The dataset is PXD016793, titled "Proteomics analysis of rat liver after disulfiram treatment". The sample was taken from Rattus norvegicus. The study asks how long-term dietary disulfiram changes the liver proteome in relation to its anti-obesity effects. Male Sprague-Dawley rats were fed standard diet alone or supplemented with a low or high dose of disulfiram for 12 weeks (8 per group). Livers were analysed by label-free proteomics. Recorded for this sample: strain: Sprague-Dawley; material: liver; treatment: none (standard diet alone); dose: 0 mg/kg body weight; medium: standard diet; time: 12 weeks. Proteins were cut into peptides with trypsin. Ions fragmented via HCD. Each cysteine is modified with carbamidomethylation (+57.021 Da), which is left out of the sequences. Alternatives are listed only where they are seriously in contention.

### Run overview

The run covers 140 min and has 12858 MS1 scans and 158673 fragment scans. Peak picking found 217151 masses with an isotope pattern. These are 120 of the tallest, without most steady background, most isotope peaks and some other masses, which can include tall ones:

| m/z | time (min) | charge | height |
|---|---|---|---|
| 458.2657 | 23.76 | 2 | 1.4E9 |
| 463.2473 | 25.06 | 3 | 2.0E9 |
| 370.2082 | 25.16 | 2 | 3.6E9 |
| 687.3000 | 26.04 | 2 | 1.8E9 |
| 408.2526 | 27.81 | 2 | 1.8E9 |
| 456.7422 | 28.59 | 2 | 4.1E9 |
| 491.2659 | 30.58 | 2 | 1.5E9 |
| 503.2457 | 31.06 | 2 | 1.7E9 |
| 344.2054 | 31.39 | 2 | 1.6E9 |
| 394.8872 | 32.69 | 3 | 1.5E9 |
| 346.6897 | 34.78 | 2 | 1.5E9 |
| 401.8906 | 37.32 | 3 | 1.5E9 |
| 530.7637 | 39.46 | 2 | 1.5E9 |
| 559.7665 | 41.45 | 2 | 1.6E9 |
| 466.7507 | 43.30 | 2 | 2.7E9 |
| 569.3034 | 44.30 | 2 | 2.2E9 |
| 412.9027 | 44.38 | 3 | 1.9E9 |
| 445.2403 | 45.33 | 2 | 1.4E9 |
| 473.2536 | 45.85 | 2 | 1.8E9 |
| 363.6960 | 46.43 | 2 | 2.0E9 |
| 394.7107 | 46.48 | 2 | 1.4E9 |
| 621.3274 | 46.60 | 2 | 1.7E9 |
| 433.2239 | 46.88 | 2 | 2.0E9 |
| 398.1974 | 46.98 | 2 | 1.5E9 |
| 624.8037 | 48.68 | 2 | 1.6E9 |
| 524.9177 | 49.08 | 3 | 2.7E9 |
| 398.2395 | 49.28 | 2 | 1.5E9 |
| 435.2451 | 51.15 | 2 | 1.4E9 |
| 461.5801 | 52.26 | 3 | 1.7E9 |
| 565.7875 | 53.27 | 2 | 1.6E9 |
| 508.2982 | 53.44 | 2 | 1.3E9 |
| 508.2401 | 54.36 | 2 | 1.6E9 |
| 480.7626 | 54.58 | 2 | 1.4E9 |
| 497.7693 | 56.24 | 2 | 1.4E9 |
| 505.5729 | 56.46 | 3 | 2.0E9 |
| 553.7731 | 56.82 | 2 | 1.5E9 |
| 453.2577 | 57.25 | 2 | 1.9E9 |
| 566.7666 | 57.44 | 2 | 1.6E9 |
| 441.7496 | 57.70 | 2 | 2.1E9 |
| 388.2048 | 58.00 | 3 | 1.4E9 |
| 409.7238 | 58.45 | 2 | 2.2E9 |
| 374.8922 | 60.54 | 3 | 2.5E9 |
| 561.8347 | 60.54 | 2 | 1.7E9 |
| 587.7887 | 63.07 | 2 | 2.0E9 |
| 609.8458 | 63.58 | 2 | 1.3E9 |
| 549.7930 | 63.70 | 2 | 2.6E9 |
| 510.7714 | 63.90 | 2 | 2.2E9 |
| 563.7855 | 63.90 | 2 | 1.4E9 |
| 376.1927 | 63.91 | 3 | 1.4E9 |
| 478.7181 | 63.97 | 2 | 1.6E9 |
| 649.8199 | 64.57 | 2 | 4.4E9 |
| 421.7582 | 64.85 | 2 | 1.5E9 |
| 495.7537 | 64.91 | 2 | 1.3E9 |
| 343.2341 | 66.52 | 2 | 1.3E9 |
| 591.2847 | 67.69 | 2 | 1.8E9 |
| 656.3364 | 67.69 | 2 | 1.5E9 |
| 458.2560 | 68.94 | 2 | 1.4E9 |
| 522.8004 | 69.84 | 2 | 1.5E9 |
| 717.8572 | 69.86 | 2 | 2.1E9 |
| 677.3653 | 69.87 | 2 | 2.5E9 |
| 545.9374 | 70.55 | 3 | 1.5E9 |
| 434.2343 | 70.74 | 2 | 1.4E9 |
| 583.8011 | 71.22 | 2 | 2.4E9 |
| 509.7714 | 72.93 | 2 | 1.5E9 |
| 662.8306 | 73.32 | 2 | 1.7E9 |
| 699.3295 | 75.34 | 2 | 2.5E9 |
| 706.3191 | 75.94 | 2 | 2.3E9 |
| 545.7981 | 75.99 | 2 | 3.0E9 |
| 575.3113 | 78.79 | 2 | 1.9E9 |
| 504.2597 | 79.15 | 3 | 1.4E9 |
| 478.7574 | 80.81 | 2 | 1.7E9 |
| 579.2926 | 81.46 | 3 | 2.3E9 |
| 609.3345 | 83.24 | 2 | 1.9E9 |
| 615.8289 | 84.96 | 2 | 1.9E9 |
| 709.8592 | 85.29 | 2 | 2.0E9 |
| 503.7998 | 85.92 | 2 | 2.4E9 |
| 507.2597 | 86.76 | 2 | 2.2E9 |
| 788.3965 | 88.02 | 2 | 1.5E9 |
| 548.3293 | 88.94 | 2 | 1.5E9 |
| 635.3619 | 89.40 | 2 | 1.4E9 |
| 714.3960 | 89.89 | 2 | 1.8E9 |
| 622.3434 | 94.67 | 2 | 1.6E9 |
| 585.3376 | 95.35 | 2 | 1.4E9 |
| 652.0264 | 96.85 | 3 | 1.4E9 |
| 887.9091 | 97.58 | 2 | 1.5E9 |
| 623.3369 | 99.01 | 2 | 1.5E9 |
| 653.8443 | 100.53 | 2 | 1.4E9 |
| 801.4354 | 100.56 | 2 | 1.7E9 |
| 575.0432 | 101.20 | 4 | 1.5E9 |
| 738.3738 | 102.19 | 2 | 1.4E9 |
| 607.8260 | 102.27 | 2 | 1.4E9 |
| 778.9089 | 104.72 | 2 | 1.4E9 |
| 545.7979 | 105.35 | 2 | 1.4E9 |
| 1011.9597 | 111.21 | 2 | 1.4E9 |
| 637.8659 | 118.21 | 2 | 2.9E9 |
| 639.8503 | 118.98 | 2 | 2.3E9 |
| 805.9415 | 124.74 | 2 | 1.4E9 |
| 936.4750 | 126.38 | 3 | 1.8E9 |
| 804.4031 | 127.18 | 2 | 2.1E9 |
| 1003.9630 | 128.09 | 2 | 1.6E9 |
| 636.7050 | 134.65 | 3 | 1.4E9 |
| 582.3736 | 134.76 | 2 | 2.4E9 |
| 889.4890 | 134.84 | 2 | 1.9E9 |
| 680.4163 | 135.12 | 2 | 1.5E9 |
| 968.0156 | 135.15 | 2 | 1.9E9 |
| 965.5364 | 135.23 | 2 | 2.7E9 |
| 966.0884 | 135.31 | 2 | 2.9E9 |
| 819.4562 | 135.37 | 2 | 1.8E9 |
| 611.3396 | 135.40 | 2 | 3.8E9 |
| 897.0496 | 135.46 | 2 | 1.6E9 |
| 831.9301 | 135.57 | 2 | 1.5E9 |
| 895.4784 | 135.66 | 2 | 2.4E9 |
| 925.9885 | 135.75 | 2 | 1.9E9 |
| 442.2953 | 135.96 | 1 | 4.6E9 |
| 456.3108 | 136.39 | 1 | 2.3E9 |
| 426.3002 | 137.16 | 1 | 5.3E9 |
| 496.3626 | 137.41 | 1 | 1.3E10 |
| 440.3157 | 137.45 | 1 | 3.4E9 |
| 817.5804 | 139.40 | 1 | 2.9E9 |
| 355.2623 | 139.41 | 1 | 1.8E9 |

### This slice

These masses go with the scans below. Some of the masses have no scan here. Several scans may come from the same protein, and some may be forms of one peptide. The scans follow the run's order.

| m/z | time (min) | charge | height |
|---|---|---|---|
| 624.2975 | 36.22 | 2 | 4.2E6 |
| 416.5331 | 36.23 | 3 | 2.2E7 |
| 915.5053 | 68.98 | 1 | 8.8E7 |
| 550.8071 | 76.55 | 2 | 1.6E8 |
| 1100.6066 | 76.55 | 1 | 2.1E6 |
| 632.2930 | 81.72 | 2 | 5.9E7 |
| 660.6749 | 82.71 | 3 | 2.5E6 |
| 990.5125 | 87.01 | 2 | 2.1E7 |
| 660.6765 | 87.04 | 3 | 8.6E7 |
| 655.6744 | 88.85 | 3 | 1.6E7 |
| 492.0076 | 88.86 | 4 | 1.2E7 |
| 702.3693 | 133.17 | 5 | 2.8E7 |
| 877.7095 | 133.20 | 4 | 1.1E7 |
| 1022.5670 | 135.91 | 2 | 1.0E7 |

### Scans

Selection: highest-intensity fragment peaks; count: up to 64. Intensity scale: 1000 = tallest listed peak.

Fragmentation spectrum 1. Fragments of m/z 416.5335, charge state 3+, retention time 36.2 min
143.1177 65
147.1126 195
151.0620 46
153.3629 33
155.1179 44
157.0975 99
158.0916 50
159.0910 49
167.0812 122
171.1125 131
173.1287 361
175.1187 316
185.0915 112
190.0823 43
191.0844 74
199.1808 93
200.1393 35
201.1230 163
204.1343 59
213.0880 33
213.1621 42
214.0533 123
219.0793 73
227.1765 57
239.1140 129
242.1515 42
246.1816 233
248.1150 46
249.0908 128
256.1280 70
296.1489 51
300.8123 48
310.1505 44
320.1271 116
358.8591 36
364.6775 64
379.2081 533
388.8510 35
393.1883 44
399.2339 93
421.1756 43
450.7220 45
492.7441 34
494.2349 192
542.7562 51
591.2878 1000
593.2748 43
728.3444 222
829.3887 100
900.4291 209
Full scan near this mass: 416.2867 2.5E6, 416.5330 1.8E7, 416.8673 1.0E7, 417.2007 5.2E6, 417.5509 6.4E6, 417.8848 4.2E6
Fragment matches: y1 at 175.12; y3 at 379.21; y4 at 494.23; y5 at 591.29; y5++ at 296.15; y6 at 728.34; y6++ at 364.68; y7 at 829.39; y8 at 900.43; y8++ at 450.72; y8+++ at 300.81; b2 at 201.12; y1-NH3 at 158.09; a2 at 173.13; int. PD-CO at 185.09; int. M(+15.99)A-CO at 191.08; int. PD at 213.09; int. M(+15.99)A at 219.08; int. TH at 239.11; int. TM(+15.99) at 249.09; int. ATH at 310.15; int. TM(+15.99)A at 320.13; int. TM(+15.99)AT at 421.18
Leading candidate: VTM(+15.99)ATHPDGFR
Est. probability: 0.99

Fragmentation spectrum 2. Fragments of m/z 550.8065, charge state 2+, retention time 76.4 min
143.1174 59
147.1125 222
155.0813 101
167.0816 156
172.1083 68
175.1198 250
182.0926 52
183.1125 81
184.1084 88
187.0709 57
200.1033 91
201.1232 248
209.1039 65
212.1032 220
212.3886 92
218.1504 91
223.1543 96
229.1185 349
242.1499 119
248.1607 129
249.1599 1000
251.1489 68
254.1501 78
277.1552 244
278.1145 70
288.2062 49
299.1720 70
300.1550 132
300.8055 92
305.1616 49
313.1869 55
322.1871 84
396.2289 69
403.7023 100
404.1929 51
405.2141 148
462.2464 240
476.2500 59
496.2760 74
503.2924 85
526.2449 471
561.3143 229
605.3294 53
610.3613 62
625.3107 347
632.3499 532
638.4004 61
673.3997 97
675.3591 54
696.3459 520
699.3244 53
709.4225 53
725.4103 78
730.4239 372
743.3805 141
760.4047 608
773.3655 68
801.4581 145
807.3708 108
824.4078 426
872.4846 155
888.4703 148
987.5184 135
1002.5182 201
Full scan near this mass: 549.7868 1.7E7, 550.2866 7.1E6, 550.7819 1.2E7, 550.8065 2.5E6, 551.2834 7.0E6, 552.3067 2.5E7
Fragment matches: y1 at 175.12; y2 at 288.21; y4 at 503.29; y6 at 673.40; y7 at 730.42; y8 at 801.46; y9 at 872.48; y10 at 987.52; b2 at 229.12; b3 at 300.16; a2 at 201.12
Leading candidate: LDAAGGLQSLR
Est. probability: 0.99
Further peaks fit a co-eluting peptide: YLQAVGM(+15.99)FR (2+), giving b2 at 277.16; y2 at 322.19; b3 at 405.21; b4 at 476.25; y4 at 526.24; y5 at 625.31; y6 at 696.35; y7 at 824.41

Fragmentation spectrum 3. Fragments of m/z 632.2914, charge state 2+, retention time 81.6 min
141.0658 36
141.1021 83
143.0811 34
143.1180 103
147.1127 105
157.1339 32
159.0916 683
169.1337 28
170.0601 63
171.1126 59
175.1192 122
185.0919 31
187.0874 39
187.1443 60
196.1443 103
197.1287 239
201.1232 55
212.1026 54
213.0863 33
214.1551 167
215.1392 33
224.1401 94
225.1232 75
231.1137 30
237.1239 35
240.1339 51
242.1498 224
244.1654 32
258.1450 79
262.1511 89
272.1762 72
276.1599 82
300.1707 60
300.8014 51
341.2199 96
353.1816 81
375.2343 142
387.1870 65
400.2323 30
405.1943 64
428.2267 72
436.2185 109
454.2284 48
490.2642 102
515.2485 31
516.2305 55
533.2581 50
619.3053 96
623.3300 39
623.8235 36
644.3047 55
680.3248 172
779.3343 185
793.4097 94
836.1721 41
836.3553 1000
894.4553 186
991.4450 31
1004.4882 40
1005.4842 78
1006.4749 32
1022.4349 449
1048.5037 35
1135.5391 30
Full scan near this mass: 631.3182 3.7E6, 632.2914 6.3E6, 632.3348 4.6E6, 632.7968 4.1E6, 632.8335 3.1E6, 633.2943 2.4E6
Fragment matches: y1 at 175.12; y2 at 262.15; y3 at 375.23; y4 at 490.26; y5 at 619.31; y6 at 779.33; y7 at 836.36; y8 at 1022.43; b3 at 242.15; b4 at 428.23; b3-H2O at 224.14; a3 at 214.16; a4 at 400.23; int. IS at 201.12; int. LW-CO at 272.18; int. LW at 300.17; W immonium at 159.09
Leading candidate: GALWGCEDISR
Est. probability: 0.99

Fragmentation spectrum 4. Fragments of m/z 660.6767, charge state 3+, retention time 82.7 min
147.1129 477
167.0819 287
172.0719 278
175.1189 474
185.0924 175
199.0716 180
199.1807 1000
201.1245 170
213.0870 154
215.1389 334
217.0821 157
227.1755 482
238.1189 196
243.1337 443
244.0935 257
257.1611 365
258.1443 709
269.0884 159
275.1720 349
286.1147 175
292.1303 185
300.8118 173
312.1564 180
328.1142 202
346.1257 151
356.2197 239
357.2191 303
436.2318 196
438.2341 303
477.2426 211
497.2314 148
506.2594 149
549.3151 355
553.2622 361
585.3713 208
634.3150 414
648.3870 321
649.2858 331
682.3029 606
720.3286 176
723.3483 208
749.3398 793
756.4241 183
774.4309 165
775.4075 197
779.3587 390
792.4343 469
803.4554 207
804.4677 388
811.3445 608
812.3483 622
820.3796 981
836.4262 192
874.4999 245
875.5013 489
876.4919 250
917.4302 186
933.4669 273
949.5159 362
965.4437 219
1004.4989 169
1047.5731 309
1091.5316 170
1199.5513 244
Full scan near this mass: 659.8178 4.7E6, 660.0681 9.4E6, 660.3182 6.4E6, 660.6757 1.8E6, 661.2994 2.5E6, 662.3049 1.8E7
Fragment matches: y1 at 175.12; y4 at 506.26; y5 at 634.32; y6 at 749.34; y7 at 820.38; y8 at 933.47; y9 at 1004.50; y10 at 1091.53; b4 at 436.23; b5 at 549.32; b6 at 648.39; b8 at 792.43; b11 at 1047.57; b8-H2O at 774.43; b8-NH3 at 775.41
Leading candidate: HANLLVGSPSALADQTTER
Est. probability: 0.99
Further peaks fit a co-eluting peptide: LLTQHENIKNEIDNYEEDYQK (4+), giving y1 at 147.11; b2 at 227.18; y2 at 275.17; y3 at 438.23; y4 at 553.26; y5 at 682.30; y6 at 811.34; b7 at 836.43; b8 at 949.52

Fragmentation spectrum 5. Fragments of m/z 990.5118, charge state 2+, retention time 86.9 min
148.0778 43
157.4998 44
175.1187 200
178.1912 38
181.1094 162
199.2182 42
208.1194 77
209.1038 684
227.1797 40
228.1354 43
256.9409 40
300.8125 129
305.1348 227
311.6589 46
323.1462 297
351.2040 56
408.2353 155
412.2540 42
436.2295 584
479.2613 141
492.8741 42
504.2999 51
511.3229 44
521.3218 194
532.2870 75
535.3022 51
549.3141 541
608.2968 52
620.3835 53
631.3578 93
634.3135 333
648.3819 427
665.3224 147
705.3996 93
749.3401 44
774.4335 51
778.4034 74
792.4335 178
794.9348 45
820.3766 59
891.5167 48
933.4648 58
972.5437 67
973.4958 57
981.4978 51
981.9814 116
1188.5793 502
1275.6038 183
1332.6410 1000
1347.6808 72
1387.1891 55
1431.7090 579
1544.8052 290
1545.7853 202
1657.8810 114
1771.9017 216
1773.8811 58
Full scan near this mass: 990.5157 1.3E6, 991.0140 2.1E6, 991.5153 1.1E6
Same neutral mass as scan 4, at another charge, but 4 min later. The peaks in common include that scan's b5, b6, b8, y1, y5, y6, y7 and y8.
Fragment matches: y1 at 175.12; y5 at 634.31; y6 at 749.34; y7 at 820.38; y8 at 933.46; y11 at 1188.58; y12 at 1275.60; y13 at 1332.64; y14 at 1431.71; y15 at 1544.81; y16 at 1657.88; y17 at 1771.90; b2 at 209.10; b3 at 323.15; b4 at 436.23; b5 at 549.31; b6 at 648.38; b7 at 705.40; b8 at 792.43; b3-H2O at 305.13; b5-NH3 at 532.29; b6-NH3 at 631.36; b8-H2O at 774.43; a2 at 181.11; a4 at 408.24; a5 at 521.32; a6 at 620.38; prec-H2O++ at 981.50; prec-NH3++ at 981.98; int. NL at 228.14; int. ANLL at 412.25
Leading candidate: HANLLVGSPSALADQTTER
Est. probability: 0.99

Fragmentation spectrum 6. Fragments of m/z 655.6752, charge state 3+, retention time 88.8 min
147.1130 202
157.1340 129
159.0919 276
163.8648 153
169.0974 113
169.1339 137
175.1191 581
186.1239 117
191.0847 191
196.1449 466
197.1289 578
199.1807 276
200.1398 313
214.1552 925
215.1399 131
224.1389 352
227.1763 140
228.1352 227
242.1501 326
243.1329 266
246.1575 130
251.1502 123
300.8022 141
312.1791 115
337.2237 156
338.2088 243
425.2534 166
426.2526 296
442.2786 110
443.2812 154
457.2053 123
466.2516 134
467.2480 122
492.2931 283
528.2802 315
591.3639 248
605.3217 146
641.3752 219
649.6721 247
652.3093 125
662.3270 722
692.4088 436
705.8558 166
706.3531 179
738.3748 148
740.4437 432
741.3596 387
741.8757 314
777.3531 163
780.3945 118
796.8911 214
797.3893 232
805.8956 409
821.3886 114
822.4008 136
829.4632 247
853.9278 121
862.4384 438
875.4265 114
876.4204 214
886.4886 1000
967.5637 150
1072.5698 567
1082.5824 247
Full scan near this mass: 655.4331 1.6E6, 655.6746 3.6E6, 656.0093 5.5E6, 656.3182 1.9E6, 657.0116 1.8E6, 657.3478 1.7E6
Fragment matches: y1 at 175.12; y2 at 246.16; y4 at 492.29; y5 at 591.36; y6 at 692.41; y7 at 829.46; y8 at 886.49; y9 at 1072.57; y10++ at 605.32; y12++ at 705.86; y14++ at 805.90; y15++ at 862.44; b2 at 242.15; y9-NH3++ at 528.28; y14-H2O++ at 796.89; y14-NH3++ at 797.39; y15-NH3++ at 853.93; b2-H2O at 224.14; b3-H2O at 337.22; b3-NH3 at 338.21; b4-NH3 at 467.25; b7-H2O at 738.37; b8-NH3 at 876.42; a2 at 214.16; prec-H2O+++ at 649.67; int. LL-CO at 199.18; int. LE-CO at 215.14; int. LL at 227.18; int. LE at 243.13; W immonium at 159.09; y12++ iso1 at 706.35
Leading candidate: QLLEASNHWGHTVFVAR
Est. probability: 0.99
Further peaks fit a co-eluting peptide: NLDNIVLQQPR (2+), giving b2 at 228.14; b4 at 457.21; y5 at 641.38; y6 at 740.44; y8 at 967.56

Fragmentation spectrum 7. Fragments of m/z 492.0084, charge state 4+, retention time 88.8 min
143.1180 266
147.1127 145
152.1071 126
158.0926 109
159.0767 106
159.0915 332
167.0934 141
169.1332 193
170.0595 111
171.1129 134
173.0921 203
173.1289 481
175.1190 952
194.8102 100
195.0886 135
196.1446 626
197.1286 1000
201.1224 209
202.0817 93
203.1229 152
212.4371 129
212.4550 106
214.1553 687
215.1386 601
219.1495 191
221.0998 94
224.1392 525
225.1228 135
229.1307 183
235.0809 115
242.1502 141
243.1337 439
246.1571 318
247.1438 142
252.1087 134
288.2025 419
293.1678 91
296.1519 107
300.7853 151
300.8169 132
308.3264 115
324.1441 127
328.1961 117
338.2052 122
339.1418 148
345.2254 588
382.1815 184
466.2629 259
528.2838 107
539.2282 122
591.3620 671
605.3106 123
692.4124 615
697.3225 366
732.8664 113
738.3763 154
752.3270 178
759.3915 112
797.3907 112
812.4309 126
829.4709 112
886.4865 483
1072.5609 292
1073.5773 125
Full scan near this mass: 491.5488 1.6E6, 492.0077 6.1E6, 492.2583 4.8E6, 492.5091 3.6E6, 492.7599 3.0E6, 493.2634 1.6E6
Same neutral mass as scan 6, at another charge and at about the same time. Recurring here: scan 6's y1, y2, y5, y6, y7, y8, y9 and y10++.
Fragment matches: y1 at 175.12; y2 at 246.16; y3 at 345.23; y5 at 591.36; y6 at 692.41; y7 at 829.47; y8 at 886.49; y9 at 1072.56; y10++ at 605.31; b2 at 242.15; y1-NH3 at 158.09; y2-NH3 at 229.13; y3-NH3 at 328.20; y7-NH3 at 812.43; y9-NH3++ at 528.28; y13-NH3++ at 732.87; y14-NH3++ at 797.39; b2-H2O at 224.14; b2-NH3 at 225.12; b3-NH3 at 338.21; b4-H2O at 466.26; b7-H2O at 738.38; a2 at 214.16; int. VA-CO at 143.12; int. AS at 159.08; int. GH-CO at 167.09; int. VA at 171.11; int. TV-CO at 173.13; int. GH at 195.09; int. TV at 201.12; int. SN at 202.08; int. LE-CO at 215.14; int. VF-CO at 219.15; int. LE at 243.13; int. VF at 247.14; int. NH at 252.11; int. HW-CO at 296.15; int. HW at 324.14; int. SNH at 339.14; W immonium at 159.09
Leading candidate: QLLEASNHWGHTVFVAR
Est. probability: 0.99

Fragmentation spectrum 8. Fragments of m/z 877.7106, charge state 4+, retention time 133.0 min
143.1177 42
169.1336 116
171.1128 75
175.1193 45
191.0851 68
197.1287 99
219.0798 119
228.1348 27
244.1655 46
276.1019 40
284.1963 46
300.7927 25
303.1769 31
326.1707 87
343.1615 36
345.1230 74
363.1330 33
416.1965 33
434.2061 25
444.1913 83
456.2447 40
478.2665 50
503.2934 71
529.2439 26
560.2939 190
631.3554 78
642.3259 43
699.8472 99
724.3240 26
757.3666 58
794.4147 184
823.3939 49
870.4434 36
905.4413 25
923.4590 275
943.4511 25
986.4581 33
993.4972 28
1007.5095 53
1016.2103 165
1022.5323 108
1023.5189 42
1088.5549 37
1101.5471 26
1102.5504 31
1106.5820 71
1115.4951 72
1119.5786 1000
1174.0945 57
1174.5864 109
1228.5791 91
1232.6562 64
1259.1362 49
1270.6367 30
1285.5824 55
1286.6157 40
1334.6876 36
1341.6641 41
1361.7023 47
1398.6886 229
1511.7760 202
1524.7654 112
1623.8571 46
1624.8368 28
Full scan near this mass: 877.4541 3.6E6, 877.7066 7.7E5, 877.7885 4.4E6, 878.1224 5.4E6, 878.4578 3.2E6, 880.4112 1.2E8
Fragment matches: y2 at 244.17; y27+++ at 1016.21; b2 at 219.08; b3 at 276.10; b4 at 363.13; b4-H2O at 345.12; b5-H2O at 444.19; a2 at 191.09
Leading candidate: M(+15.99)AGSVPPALQLEDLTTLEERHPDLVVEVAHPK
Est. probability: 0.60

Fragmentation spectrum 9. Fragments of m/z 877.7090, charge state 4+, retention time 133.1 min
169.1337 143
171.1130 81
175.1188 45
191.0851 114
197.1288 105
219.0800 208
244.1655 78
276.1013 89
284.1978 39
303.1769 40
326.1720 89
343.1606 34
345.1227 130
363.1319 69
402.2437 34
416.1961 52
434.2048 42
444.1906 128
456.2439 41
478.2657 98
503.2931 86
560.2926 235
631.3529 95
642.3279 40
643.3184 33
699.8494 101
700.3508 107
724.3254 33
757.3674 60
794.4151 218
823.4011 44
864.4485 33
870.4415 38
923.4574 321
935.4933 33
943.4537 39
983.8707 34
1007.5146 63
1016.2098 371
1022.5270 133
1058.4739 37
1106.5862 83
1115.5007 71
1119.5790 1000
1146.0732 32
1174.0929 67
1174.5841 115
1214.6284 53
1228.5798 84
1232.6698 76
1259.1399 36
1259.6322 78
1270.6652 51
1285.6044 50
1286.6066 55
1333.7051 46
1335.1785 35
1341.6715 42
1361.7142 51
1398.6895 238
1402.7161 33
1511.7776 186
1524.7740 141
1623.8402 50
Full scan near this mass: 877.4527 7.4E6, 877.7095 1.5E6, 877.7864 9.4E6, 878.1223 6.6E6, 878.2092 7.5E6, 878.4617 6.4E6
Fragment matches: y2 at 244.17; y22++ at 1270.67; y26+++ at 983.87; y27+++ at 1016.21; b2 at 219.08; b3 at 276.10; b4 at 363.13; b23++ at 1259.14; b4-H2O at 345.12; b5-H2O at 444.19; b30-H2O++ at 1623.84; a2 at 191.09; int. PDL at 326.17; b23++ iso1 at 1259.63
Leading candidate: M(+15.99)AGSVPPALQLEDLTTLEERHPDLVVEVAHPK
Est. probability: 0.90

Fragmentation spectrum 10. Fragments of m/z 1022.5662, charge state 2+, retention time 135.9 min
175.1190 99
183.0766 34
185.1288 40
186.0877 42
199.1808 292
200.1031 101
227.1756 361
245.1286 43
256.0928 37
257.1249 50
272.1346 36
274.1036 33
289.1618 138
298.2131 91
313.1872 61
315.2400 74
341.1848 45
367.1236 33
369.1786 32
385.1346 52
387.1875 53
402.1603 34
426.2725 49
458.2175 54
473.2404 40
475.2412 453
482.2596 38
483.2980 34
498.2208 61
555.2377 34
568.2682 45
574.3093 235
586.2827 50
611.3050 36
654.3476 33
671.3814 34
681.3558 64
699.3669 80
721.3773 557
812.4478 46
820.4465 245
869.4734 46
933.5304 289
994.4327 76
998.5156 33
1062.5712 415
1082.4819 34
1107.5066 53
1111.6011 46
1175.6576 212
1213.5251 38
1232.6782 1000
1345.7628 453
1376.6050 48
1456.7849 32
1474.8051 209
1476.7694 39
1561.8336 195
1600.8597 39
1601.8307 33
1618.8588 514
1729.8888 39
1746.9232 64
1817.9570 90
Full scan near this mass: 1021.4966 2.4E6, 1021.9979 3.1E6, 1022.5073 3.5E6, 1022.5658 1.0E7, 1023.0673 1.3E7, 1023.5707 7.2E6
Fragment matches: y1 at 175.12; y2 at 289.16; y3 at 475.24; y4 at 574.31; y5 at 721.38; y6 at 820.45; y7 at 933.53; y8 at 1062.57; y9 at 1175.66; y10 at 1232.68; y11 at 1345.76; y12 at 1474.81; y13 at 1561.83; y14 at 1618.86; y15 at 1746.92; y16 at 1817.96; b2 at 227.18; b3 at 298.21; b4 at 426.27; b7 at 699.37; b8 at 812.45; b9 at 869.47; b11 at 1111.60; y2-NH3 at 272.13; y3-NH3 at 458.22; y12-H2O at 1456.78; y14-H2O at 1600.86; y14-NH3 at 1601.83; y15-NH3 at 1729.89; b7-H2O at 681.36; a2 at 199.18; int. LA at 185.13; int. QG at 186.09; int. AQ at 200.10; int. GSE-H2O at 256.09; int. AQG at 257.12; int. GSE at 274.10; int. LAQ at 313.19; int. GSEL at 387.19; int. QGSE at 402.16
Leading candidate: LLAQGSELGLELVFVWNR
Est. probability: 0.99

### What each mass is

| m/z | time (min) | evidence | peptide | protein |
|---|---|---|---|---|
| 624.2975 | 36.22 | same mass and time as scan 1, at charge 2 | VTM(+15.99)ATHPDGFR | Aspdh |
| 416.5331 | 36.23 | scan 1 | VTM(+15.99)ATHPDGFR | Aspdh |
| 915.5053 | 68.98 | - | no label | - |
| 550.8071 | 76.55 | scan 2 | LDAAGGLQSLR | Aspdh |
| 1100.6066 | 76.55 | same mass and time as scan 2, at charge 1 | LDAAGGLQSLR | Aspdh |
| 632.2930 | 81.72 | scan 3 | GALWGCEDISR | Aspdh |
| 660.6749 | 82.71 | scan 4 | HANLLVGSPSALADQTTER | Aspdh |
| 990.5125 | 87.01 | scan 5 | HANLLVGSPSALADQTTER | Aspdh |
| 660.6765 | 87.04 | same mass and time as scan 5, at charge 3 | HANLLVGSPSALADQTTER | Aspdh |
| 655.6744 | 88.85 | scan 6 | QLLEASNHWGHTVFVAR | Aspdh |
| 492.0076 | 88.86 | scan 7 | QLLEASNHWGHTVFVAR | Aspdh |
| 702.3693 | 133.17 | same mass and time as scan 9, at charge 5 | M(+15.99)AGSVPPALQLEDLTTLEERHPDLVVEVAHPK | Aspdh |
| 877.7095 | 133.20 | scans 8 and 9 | M(+15.99)AGSVPPALQLEDLTTLEERHPDLVVEVAHPK | Aspdh |
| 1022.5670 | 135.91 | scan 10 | LLAQGSELGLELVFVWNR | Aspdh |

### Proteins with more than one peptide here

- Scans 1, 2, 3, 4, 5, 6, 7, 9 and 10: 7 peptides of Aspartate dehydrogenase domain-containing protein (Aspdh, Q5I0J9). These scans cover residues 29-46, 51-82 and 94-162 of its 297 residues. Scan 8 may belong here too.